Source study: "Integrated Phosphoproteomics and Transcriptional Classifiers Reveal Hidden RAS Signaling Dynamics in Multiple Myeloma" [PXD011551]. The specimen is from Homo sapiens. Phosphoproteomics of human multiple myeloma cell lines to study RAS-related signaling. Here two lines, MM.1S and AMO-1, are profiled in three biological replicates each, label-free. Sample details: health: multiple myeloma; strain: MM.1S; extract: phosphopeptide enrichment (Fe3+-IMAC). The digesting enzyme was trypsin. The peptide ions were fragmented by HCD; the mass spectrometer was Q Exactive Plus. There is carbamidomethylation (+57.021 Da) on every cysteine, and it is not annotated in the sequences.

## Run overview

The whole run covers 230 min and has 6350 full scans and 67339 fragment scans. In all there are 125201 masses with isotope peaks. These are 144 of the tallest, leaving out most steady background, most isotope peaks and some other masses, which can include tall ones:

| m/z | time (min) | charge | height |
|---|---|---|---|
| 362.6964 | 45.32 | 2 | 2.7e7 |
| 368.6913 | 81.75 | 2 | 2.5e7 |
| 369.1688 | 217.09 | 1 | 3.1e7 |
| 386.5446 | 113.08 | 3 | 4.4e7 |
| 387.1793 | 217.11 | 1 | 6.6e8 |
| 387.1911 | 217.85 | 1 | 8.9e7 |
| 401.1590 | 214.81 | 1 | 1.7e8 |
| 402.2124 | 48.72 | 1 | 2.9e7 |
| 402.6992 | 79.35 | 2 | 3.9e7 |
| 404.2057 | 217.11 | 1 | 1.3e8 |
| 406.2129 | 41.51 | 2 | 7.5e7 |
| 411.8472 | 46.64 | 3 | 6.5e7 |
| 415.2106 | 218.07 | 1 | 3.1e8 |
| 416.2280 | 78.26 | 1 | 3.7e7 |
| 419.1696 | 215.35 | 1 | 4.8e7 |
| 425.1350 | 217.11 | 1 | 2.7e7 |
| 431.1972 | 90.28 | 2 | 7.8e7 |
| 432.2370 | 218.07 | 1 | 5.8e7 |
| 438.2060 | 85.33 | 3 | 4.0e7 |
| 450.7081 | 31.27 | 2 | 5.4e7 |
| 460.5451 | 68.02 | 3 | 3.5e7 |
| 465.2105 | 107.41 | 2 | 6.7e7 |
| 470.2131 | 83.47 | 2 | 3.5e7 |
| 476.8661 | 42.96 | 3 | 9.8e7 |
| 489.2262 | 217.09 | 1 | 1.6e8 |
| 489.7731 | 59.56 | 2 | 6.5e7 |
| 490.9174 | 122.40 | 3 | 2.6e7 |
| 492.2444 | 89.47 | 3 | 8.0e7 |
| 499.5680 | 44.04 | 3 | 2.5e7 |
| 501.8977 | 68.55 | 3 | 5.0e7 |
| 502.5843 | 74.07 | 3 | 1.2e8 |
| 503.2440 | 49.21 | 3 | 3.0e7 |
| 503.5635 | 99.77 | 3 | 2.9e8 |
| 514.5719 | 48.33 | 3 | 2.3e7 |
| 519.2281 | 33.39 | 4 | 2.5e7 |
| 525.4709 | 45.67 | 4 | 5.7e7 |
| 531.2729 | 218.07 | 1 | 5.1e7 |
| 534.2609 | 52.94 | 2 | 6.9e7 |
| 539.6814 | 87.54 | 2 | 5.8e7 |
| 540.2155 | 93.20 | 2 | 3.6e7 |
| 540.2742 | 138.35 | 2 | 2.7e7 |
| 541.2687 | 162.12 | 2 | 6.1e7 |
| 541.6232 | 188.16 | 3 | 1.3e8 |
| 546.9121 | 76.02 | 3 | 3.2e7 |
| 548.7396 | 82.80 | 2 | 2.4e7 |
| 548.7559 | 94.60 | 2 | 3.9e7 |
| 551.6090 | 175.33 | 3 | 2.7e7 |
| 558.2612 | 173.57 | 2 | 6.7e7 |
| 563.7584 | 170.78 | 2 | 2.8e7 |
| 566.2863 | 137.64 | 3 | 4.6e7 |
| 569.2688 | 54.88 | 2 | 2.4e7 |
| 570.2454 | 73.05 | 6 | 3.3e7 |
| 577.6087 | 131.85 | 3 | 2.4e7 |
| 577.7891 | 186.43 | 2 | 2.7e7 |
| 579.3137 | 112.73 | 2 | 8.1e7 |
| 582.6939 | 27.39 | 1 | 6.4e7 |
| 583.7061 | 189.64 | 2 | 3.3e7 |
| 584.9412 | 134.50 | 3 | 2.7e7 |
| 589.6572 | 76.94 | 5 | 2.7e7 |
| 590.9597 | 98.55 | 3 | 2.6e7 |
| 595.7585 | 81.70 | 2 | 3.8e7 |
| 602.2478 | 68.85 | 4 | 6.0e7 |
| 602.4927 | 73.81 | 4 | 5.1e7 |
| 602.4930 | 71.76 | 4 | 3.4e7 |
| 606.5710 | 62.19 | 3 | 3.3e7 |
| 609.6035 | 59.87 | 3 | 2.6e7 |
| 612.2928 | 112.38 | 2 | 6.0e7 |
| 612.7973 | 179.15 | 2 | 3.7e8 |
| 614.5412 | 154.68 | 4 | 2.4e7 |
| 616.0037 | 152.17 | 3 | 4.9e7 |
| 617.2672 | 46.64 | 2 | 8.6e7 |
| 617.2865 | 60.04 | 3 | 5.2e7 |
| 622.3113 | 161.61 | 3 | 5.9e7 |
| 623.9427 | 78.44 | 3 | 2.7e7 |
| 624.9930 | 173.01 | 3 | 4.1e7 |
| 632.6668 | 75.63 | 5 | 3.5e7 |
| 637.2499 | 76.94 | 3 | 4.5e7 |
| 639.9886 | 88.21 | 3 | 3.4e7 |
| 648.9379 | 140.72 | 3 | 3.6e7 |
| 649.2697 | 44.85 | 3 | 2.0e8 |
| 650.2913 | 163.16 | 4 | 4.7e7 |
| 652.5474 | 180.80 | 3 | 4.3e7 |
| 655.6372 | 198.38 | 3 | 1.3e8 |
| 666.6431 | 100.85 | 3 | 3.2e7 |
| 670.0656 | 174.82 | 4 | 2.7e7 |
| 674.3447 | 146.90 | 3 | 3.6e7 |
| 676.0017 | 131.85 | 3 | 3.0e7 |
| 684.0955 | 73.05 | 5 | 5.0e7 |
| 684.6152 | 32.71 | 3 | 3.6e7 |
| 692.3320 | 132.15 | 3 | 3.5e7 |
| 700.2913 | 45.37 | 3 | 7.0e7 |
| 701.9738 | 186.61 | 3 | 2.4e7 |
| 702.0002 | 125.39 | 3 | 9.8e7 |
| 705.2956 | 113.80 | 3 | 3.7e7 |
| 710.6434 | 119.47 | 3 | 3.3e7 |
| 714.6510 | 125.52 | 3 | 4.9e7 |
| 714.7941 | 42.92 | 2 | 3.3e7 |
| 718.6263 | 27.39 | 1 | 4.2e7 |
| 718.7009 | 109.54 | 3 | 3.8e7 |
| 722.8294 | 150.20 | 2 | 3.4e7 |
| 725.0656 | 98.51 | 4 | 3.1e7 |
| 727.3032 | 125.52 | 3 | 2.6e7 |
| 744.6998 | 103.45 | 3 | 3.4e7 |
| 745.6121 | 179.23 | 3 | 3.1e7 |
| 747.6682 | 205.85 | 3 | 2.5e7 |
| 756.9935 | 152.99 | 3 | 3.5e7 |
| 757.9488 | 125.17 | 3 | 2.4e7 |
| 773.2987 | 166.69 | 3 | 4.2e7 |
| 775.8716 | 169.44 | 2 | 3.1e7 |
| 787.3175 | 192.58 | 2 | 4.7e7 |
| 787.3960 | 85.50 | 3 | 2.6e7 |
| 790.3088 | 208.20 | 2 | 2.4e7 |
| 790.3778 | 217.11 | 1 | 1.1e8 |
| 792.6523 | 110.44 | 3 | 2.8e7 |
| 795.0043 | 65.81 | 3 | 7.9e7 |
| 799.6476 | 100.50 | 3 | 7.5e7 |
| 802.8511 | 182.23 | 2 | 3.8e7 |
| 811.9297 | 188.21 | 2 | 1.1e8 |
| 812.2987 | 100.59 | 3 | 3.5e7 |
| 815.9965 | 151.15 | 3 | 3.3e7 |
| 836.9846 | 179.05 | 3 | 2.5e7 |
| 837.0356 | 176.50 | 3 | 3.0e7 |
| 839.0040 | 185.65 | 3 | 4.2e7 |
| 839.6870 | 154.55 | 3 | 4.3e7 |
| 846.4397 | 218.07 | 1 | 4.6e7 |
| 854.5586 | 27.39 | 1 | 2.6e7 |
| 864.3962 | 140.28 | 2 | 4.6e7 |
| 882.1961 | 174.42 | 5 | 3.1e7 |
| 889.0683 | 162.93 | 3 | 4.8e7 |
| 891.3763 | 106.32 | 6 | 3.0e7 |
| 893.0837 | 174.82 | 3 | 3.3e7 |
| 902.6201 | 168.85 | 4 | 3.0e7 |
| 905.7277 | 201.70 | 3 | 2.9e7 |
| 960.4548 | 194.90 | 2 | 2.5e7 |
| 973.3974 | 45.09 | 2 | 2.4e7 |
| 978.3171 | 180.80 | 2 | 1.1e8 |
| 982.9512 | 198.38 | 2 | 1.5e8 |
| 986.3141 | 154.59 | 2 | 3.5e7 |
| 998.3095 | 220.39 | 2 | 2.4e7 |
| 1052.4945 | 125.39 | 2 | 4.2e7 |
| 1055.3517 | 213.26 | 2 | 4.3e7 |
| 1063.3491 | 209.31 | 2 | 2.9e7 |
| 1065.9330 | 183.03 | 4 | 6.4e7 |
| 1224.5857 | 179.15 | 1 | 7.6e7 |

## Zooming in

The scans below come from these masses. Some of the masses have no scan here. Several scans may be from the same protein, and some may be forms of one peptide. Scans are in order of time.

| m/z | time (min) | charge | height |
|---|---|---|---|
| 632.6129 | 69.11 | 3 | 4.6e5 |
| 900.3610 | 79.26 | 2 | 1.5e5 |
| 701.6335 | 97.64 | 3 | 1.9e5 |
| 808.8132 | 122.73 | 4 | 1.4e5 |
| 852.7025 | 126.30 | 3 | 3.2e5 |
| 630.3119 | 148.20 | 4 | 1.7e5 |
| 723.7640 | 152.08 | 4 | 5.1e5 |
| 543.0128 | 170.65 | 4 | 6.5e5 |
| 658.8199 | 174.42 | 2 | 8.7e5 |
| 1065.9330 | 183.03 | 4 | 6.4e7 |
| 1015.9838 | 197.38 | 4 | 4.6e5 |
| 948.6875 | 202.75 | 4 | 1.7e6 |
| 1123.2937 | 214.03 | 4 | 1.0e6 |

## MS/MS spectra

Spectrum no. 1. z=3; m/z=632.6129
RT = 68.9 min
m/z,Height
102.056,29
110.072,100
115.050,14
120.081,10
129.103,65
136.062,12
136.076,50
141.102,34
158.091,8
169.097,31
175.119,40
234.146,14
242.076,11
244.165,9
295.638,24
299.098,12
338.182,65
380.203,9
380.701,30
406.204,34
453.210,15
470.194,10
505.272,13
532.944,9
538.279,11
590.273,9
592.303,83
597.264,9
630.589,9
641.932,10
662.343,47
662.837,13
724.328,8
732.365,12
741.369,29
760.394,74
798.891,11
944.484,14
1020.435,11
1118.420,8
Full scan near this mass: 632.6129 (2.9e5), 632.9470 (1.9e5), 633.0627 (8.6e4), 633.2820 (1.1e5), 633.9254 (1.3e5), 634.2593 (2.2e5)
Fragment matches: 175.119: y1 +R, 406.204: y4 +SSG, 505.272: y5 +V, 592.303: y6 +S, 760.394: y8 +PA, 380.701: y8²⁺, 944.484: y10 +PS, 115.050: b2 +GG, 158.091: y1-NH3, 662.343: y14-H3PO4²⁺, 741.369: y16-H3PO4²⁺, 798.891: y17-H3PO4²⁺, 299.098: b4-H2O, 1118.420: b12-H2O, 141.102: internal PA-CO, 169.097: internal PA
Best match: GGSDGTPRGS[Phospho]PSPASVSSGR
Match probability: 0.95
Other candidates: -
From: Serine/threonine-protein kinase A-Raf (ARAF, P10398)

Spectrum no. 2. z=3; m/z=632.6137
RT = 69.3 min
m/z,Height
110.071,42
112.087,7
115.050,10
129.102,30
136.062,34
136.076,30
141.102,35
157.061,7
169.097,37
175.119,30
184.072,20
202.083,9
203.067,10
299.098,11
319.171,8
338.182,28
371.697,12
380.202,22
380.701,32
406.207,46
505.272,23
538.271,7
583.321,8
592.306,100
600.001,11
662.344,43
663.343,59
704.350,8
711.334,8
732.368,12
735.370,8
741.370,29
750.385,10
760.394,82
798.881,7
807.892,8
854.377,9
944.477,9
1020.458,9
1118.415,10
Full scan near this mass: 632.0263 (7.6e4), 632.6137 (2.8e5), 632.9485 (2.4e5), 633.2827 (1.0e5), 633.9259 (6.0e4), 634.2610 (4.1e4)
The same precursor as scan 1 and at about the same time. The peaks in common include scan 1's b2, y1, y4, y5, y6, y8, y8²⁺ and y10.
Fragment matches: 175.119: y1 +R, 319.171: y3 +SG, 406.207: y4 +S, 505.272: y5 +V, 592.306: y6 +S, 663.343: y7 +A, 760.394: y8 +P, 380.701: y8²⁺, 944.477: y10 +PS, 711.334: y14²⁺, 115.050: b2 +GG, 202.083: b3 +S, 371.697: y8-H2O²⁺, 662.344: y14-H3PO4²⁺, 741.370: y16-H3PO4²⁺, 798.881: y17-H3PO4²⁺, 184.072: b3-H2O, 299.098: b4-H2O, 854.377: b10-H3PO4, 1118.415: b12-H2O, 141.102: internal PA-CO, 169.097: internal PA, 203.067: internal SD, 112.087: imm R-NH3
Best match: GGSDGTPRGS[Phospho]PSPASVSSGR
Match probability: 0.95
Other candidates: -
From: Serine/threonine-protein kinase A-Raf (ARAF, P10398)

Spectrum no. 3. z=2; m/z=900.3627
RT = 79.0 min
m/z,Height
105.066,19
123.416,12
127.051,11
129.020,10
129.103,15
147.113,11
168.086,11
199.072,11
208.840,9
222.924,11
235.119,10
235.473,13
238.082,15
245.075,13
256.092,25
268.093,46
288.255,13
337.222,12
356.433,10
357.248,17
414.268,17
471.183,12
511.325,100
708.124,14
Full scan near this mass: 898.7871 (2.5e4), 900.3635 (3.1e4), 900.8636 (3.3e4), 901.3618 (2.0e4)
Fragment matches: 147.113: y1 +K, 357.248: y3 +PI, 414.268: y4 +G, 511.325: y5 +P, 129.103: y1-H2O, 199.072: b2-NH3, 471.183: b5-H2O
Best match: SQSGEDES[Phospho]M[Oxidation]NQPGPIK
Match probability: 0.35
Other candidates: SQS[Phospho]GEDESM[Oxidation]NQPGPIK (prob. 0.35); S[Phospho]QSGEDESM[Oxidation]NQPGPIK (prob. 0.20)
From: Peroxisomal ATPase PEX1 (PEX1, O43933)

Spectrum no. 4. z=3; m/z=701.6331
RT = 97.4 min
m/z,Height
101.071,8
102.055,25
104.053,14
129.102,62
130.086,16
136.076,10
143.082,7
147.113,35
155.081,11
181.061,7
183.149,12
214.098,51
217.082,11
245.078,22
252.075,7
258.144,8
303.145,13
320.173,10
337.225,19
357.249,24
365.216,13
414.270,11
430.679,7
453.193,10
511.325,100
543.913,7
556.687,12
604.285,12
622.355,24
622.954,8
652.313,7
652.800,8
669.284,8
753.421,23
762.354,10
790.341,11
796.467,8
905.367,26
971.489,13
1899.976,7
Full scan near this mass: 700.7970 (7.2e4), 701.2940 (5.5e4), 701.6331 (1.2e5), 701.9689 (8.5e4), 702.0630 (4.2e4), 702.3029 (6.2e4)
Fragment matches: 147.113: y1 +K, 357.249: y3 +PI, 414.270: y4 +G, 511.325: y5 +P, 753.421: y7 +NQ, 971.489: y9 +SM, 320.173: b2 +YR, 129.102: y1-H2O, 130.086: y1-NH3, 622.355: y6-NH3, 303.145: b2-NH3, 604.285: b5-H3PO4, 790.341: b7-H3PO4, 905.367: b8-H3PO4, 453.193: b8-H3PO4²⁺, 155.081: internal PG, 217.082: internal ES, 245.078: internal ED, 365.216: internal PGPI, 101.071: imm Q, 102.055: imm E, 104.053: imm M, 136.076: imm Y
Best match: YRS[Phospho]QSGEDESMNQPGPIK
Match probability: 0.50
Other candidates: YRSQS[Phospho]GEDESMNQPGPIK (prob. 0.50)
From: Peroxisomal ATPase PEX1 (PEX1, O43933)

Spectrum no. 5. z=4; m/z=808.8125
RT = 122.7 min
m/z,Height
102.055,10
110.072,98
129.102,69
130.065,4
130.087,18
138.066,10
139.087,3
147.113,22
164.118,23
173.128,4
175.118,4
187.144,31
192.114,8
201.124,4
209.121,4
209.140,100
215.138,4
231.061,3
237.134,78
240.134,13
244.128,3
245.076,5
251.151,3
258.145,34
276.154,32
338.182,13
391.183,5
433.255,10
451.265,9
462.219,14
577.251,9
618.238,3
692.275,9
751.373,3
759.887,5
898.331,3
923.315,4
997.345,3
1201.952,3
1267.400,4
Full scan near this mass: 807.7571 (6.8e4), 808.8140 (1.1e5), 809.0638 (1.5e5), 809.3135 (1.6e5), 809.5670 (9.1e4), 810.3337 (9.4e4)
Fragment matches: 147.113: y1 +K, 276.154: y2 +E, 391.183: y3 +D, 462.219: y4 +A, 577.251: y5 +D, 692.275: y6 +D, 1267.400: y11, 898.331: y16²⁺, 237.134: b2 +HV, 338.182: b3 +T, 451.265: b4 +L, 129.102: y1-H2O, 130.087: y1-NH3, 258.145: y2-H2O, 433.255: b4-H2O, 209.140: a2, 173.128: internal VT-CO, 187.144: internal TL-CO, 201.124: internal VT, 215.138: internal TL, 231.061: internal DD, 244.128: internal DK, 245.076: internal DE, 102.055: imm E, 110.072: imm H
Best match: HVTLPSS[Phospho]PRSNT[Phospho]PMGDKDDDDDDDADEK
Match probability: 0.40
Other candidates: HVTLPS[Phospho]SPRSNT[Phospho]PMGDKDDDDDDDADEK (prob. 0.15); HVTLPSSPRS[Phospho]NT[Phospho]PMGDKDDDDDDDADEK (prob. 0.10); HVTLPS[Phospho]S[Phospho]PRSNTPMGDKDDDDDDDADEK (prob. 0.10)
From: E3 ubiquitin-protein ligase UBR4 (UBR4, Q5T4S7), if the peptide is right

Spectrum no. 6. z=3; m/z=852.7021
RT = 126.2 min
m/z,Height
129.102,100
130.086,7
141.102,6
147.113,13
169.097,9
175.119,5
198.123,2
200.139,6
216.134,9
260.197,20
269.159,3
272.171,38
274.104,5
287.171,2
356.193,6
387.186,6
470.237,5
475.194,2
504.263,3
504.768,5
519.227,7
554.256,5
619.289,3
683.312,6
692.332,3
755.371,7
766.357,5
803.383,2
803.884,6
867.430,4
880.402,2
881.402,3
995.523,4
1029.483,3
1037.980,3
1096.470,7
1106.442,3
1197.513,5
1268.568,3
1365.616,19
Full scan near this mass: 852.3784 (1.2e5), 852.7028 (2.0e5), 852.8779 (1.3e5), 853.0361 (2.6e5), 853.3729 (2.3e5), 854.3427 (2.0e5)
Fragment matches: 147.113: y1 +K, 260.197: y2 +L, 504.263: y4 +ED, 619.289: y5 +D, 766.357: y6 +F, 880.402: y7 +N, 1096.470: y9 +SE, 1197.513: y10 +T, 1268.568: y11 +A, 1365.616: y12 +P, 683.312: y12²⁺, 287.171: b3 +ASK, 129.102: y1-H2O, 130.086: y1-NH3, 269.159: b3-H2O, 356.193: b4-H3PO4, 881.402: y7+i
Best match: ASKS[Phospho]VS[Phospho]NGTAKPATSENFDEDLK
Match probability: 0.45
Other candidates: ASKS[Phospho]VSNGT[Phospho]AKPATSENFDEDLK (prob. 0.25); ASKSVS[Phospho]NGT[Phospho]AKPATSENFDEDLK (prob. 0.15); AS[Phospho]KSVS[Phospho]NGTAKPATSENFDEDLK (prob. 0.05)
From: Transmembrane protein 87B (TMEM87B, Q96K49)

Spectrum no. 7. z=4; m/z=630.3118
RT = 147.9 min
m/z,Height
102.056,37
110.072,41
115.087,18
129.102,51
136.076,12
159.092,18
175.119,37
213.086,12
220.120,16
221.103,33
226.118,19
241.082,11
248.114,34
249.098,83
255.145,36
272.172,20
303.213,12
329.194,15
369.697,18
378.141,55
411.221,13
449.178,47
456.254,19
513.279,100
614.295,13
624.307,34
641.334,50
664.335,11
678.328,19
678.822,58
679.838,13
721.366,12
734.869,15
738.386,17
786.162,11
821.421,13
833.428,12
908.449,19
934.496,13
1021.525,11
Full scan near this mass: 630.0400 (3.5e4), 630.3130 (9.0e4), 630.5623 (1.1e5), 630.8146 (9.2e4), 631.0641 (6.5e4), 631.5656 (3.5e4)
Fragment matches: 175.119: y1 +R, 272.172: y2 +P, 456.254: y4 +PS, 513.279: y5 +G, 641.334: y6 +Q, 738.386: y7 +P, 369.697: y7²⁺, 255.145: y2-NH3, 220.120: y4-NH3²⁺, 624.307: y6-NH3, 721.366: y7-NH3, 821.421: y8-H2O, 411.221: y8-H2O²⁺, 934.496: y9-H2O, 248.114: b2-H2O, 249.098: b2-NH3, 378.141: b3-NH3, 449.178: b4-NH3, 678.328: b12-H3PO4²⁺, 734.869: b13-H3PO4²⁺, 226.118: internal PQ, 102.056: imm E, 110.072: imm H
Best match: QHEAPS[Phospho]NRPLNELLTPQGPSPR
Match probability: 0.75
Other candidates: QHEAPSNRPLNELLT[Phospho]PQGPSPR (prob. 0.15)
From: Serine/threonine-protein kinase A-Raf (ARAF, P10398)

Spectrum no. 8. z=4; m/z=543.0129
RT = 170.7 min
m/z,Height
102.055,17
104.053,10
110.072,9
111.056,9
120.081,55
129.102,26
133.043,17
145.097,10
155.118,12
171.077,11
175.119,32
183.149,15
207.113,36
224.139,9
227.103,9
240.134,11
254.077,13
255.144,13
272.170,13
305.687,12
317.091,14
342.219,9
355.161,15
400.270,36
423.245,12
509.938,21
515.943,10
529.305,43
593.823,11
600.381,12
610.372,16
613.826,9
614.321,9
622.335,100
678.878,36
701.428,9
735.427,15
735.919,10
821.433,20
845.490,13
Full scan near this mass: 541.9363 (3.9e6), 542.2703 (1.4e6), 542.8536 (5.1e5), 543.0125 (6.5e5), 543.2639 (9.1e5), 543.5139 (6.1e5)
Fragment matches: 175.119: y1 +R, 272.170: y2 +P, 610.372: y5 +PLQ, 305.687: y5²⁺, 529.305: y9²⁺, 593.823: y10²⁺ +E, 622.335: y11²⁺ +G, 678.878: y12²⁺ +L, 735.427: y13²⁺ +L, 821.433: y15²⁺ +GD, 255.144: y2-NH3, 613.826: y11-NH3²⁺, 317.091: b3-H3PO4, 133.043: a1, 102.055: imm E, 110.072: imm H
Best match: CS[Phospho]SLGDLLGEGPRHPLQPR
Match probability: 0.75
Other candidates: CSS[Phospho]LGDLLGEGPRHPLQPR (prob. 0.25)
From: Pleckstrin homology domain-containing family O member 2 (PLEKHO2, Q8TD55)

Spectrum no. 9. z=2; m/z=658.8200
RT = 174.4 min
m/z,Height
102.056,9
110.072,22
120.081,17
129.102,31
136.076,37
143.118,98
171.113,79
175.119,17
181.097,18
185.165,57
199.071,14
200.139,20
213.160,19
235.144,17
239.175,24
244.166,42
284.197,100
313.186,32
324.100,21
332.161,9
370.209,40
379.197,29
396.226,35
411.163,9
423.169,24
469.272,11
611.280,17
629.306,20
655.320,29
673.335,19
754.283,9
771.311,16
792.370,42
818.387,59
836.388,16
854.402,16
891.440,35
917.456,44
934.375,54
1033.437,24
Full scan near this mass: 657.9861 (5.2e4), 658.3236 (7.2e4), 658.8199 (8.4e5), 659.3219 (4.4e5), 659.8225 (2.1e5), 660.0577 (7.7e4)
Fragment matches: 244.166: y2 +PK, 411.163: y3 +S[Phospho], 611.280: y5 +VT, 771.311: y6 +C, 934.375: y7 +Y, 1033.437: y8 +V, 171.113: b2 +GL, 284.197: b3 +I, 129.102: y1-H2O, 313.186: y3-H3PO4, 673.335: y6-H3PO4, 754.283: y6-NH3, 143.118: a2, 185.165: internal IV-CO, 213.160: internal IV, 324.100: internal YC, 423.169: internal VYC, 136.076: imm Y
Best match: GLIVYCVTS[Phospho]PK
Match probability: 0.99
Other candidates: -
From: Rap guanine nucleotide exchange factor 6 (RAPGEF6, Q8TEU7)

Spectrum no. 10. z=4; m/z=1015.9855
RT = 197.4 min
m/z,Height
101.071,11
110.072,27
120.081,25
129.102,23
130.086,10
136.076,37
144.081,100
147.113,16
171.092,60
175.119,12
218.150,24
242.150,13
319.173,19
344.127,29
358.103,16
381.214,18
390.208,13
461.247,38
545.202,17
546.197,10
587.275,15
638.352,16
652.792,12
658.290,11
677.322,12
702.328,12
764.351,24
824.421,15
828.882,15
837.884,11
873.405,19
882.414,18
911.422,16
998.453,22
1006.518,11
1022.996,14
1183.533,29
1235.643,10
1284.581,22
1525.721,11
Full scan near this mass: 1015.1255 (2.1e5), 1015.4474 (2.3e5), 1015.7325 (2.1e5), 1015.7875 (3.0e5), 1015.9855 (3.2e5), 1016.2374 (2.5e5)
Fragment matches: 175.119: y1 +R, 319.173: y3 +GS, 390.208: y4 +A, 461.247: y5 +A, 677.322: y7 +TD, 764.351: y8 +S, 911.422: y9 +F, 998.453: y10 +S, 1183.533: y12 +GQ, 1284.581: y13 +T, 1525.721: y15 +QL, 587.275: b10²⁺, 652.792: b11²⁺ +M, 702.328: b12²⁺ +V, 882.414: b16²⁺, 837.884: b15-H2O²⁺, 873.405: b16-H2O²⁺, 242.150: internal IQ, 344.127: internal PMD, 545.202: internal PMDSN, 658.290: internal PMDSNL, 101.071: imm Q, 110.072: imm H, 120.081: imm F
Best match: IRSTST[Phospho]PNVHMVSTTAPMDSNLIQLTGQSFSTDAAGSR as its M+2 isotope
Match probability: 0.40
Other candidates: IRSTS[Phospho]TPNVHMVSTTAPMDSNLIQLTGQSFSTDAAGSR as its M+2 isotope (prob. 0.20); IRS[Phospho]TSTPNVHMVSTTAPMDSNLIQLTGQSFSTDAAGSR as its M+2 isotope (prob. 0.20); IRST[Phospho]STPNVHMVSTTAPMDSNLIQLTGQSFSTDAAGSR as its M+2 isotope (prob. 0.10)
From: Serine/threonine-protein kinase A-Raf (ARAF, P10398)

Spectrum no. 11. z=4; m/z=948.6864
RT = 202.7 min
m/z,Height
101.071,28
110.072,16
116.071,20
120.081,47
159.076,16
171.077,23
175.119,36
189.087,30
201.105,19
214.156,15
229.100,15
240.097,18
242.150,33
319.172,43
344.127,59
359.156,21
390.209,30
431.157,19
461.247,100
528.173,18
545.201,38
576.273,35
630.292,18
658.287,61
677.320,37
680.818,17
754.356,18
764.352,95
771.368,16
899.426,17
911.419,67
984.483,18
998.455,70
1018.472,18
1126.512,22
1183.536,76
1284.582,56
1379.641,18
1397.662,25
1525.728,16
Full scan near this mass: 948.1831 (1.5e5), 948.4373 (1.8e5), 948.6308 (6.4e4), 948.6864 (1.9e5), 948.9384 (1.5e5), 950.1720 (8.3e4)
Fragment matches: 175.119: y1 +R, 319.172: y3 +GS, 390.209: y4 +A, 461.247: y5 +A, 576.273: y6 +D, 677.320: y7 +T, 764.352: y8 +S, 911.419: y9 +F, 998.455: y10 +S, 1126.512: y11 +Q, 1183.536: y12 +G, 1284.582: y13 +T, 1397.662: y14 +L, 1525.728: y15 +Q, 189.087: b2 +ST, 754.356: y15-H2O²⁺, 171.077: b2-H2O, 359.156: b4-H3PO4, 159.076: internal TG, 201.105: internal PM-CO, 214.156: internal IQ-CO, 229.100: internal PM, 242.150: internal IQ, 344.127: internal PMD, 431.157: internal PMDS, 545.201: internal PMDSN, 658.287: internal PMDSNL, 101.071: imm Q, 110.072: imm H, 120.081: imm F
Best match: STST[Phospho]PNVHMVSTTAPMDSNLIQLTGQSFSTDAAGSR as its M+2 isotope
Match probability: 0.40
Other candidates: STS[Phospho]TPNVHMVSTTAPMDSNLIQLTGQSFSTDAAGSR as its M+2 isotope (prob. 0.15); STSTPNVHMVS[Phospho]TTAPMDSNLIQLTGQSFSTDAAGSR as its M+2 isotope (prob. 0.15)
From: Serine/threonine-protein kinase A-Raf (ARAF, P10398), if the peptide is right

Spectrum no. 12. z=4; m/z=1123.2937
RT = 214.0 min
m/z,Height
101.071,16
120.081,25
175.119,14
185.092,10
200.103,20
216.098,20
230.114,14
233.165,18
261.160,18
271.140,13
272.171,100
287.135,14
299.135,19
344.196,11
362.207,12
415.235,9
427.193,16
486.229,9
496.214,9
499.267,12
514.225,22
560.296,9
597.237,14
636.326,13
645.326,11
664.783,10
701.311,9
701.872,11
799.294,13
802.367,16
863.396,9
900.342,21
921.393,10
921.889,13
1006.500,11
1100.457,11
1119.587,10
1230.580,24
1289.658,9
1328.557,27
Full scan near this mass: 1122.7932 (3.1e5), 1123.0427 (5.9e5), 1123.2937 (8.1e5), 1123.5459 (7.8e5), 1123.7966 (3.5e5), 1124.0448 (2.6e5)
Fragment matches: 175.119: y1 +R, 261.160: b2 +FL, 362.207: b3 +T, 1006.500: b10, 1119.587: b11 +I, 344.196: b3-H2O, 415.235: b4-H2O, 1289.658: b13-H3PO4, 233.165: a2, 230.114: internal TAG, 271.140: internal QAA, 287.135: internal SQA, 101.071: imm Q, 120.081: imm F
Best match: FLTAGPSAFNITS[Phospho]LISQAAQLSTQDIPLHEGIQM[Oxidation]ERDTHR
Match probability: 0.25
Other candidates: FLTAGPSAFNIT[Phospho]SLISQAAQLSTQDIPLHEGIQM[Oxidation]ERDTHR (prob. 0.10); FLTAGPSAFNITSLIS[Phospho]QAAQLSTQDIPLHEGIQM[Oxidation]ERDTHR (prob. 0.05); FLTAGPSAFNITSLISQAAQLS[Phospho]TQDIPLHEGIQM[Oxidation]ERDTHR (prob. 0.05)
From: a variant or close relative of WW domain-containing adapter protein with coiled-coil (WAC, Q9BTA9), if the peptide is right

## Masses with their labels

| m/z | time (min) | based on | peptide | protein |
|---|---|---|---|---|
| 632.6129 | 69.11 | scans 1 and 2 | GGSDGTPRGS[Phospho]PSPASVSSGR | ARAF |
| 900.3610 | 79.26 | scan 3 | SQSGEDES[Phospho]M[Oxidation]NQPGPIK (site uncertain) | PEX1 |
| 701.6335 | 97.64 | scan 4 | YRS[Phospho]QSGEDESMNQPGPIK (site uncertain) | PEX1 |
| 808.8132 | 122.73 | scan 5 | HVTLPSS[Phospho]PRSNT[Phospho]PMGDKDDDDDDDADEK (only a guess) | UBR4, if the peptide is right |
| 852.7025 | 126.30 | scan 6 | ASKS[Phospho]VS[Phospho]NGTAKPATSENFDEDLK (site uncertain) | TMEM87B |
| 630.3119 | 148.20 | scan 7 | QHEAPS[Phospho]NRPLNELLTPQGPSPR (site uncertain) | ARAF |
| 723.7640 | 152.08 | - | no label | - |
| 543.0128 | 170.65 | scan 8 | CS[Phospho]SLGDLLGEGPRHPLQPR (site uncertain) | PLEKHO2 |
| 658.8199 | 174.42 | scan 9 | GLIVYCVTS[Phospho]PK | RAPGEF6 |
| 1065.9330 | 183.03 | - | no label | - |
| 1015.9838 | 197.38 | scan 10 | IRSTST[Phospho]PNVHMVSTTAPMDSNLIQLTGQSFSTDAAGSR as its M+2 isotope (site uncertain) | ARAF |
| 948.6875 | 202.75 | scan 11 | STST[Phospho]PNVHMVSTTAPMDSNLIQLTGQSFSTDAAGSR as its M+2 isotope (only a guess) | ARAF, if the peptide is right |
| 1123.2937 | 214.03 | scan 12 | FLTAGPSAFNITS[Phospho]LISQAAQLSTQDIPLHEGIQM[Oxidation]ERDTHR (only a guess) | a variant or close relative of WAC, if the peptide is right |

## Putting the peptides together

- Scans 1, 2, 7 and 10: 3 peptides of Serine/threonine-protein kinase A-Raf (ARAF, P10398). These scans cover residues 167-188 and 210-267 of its 606 residues. Scan 11 may belong here too.
- Scans 3 and 4: 2 peptides of Peroxisomal ATPase PEX1 (PEX1, O43933). These scans cover residues 1207-1224 of its 1283 residues.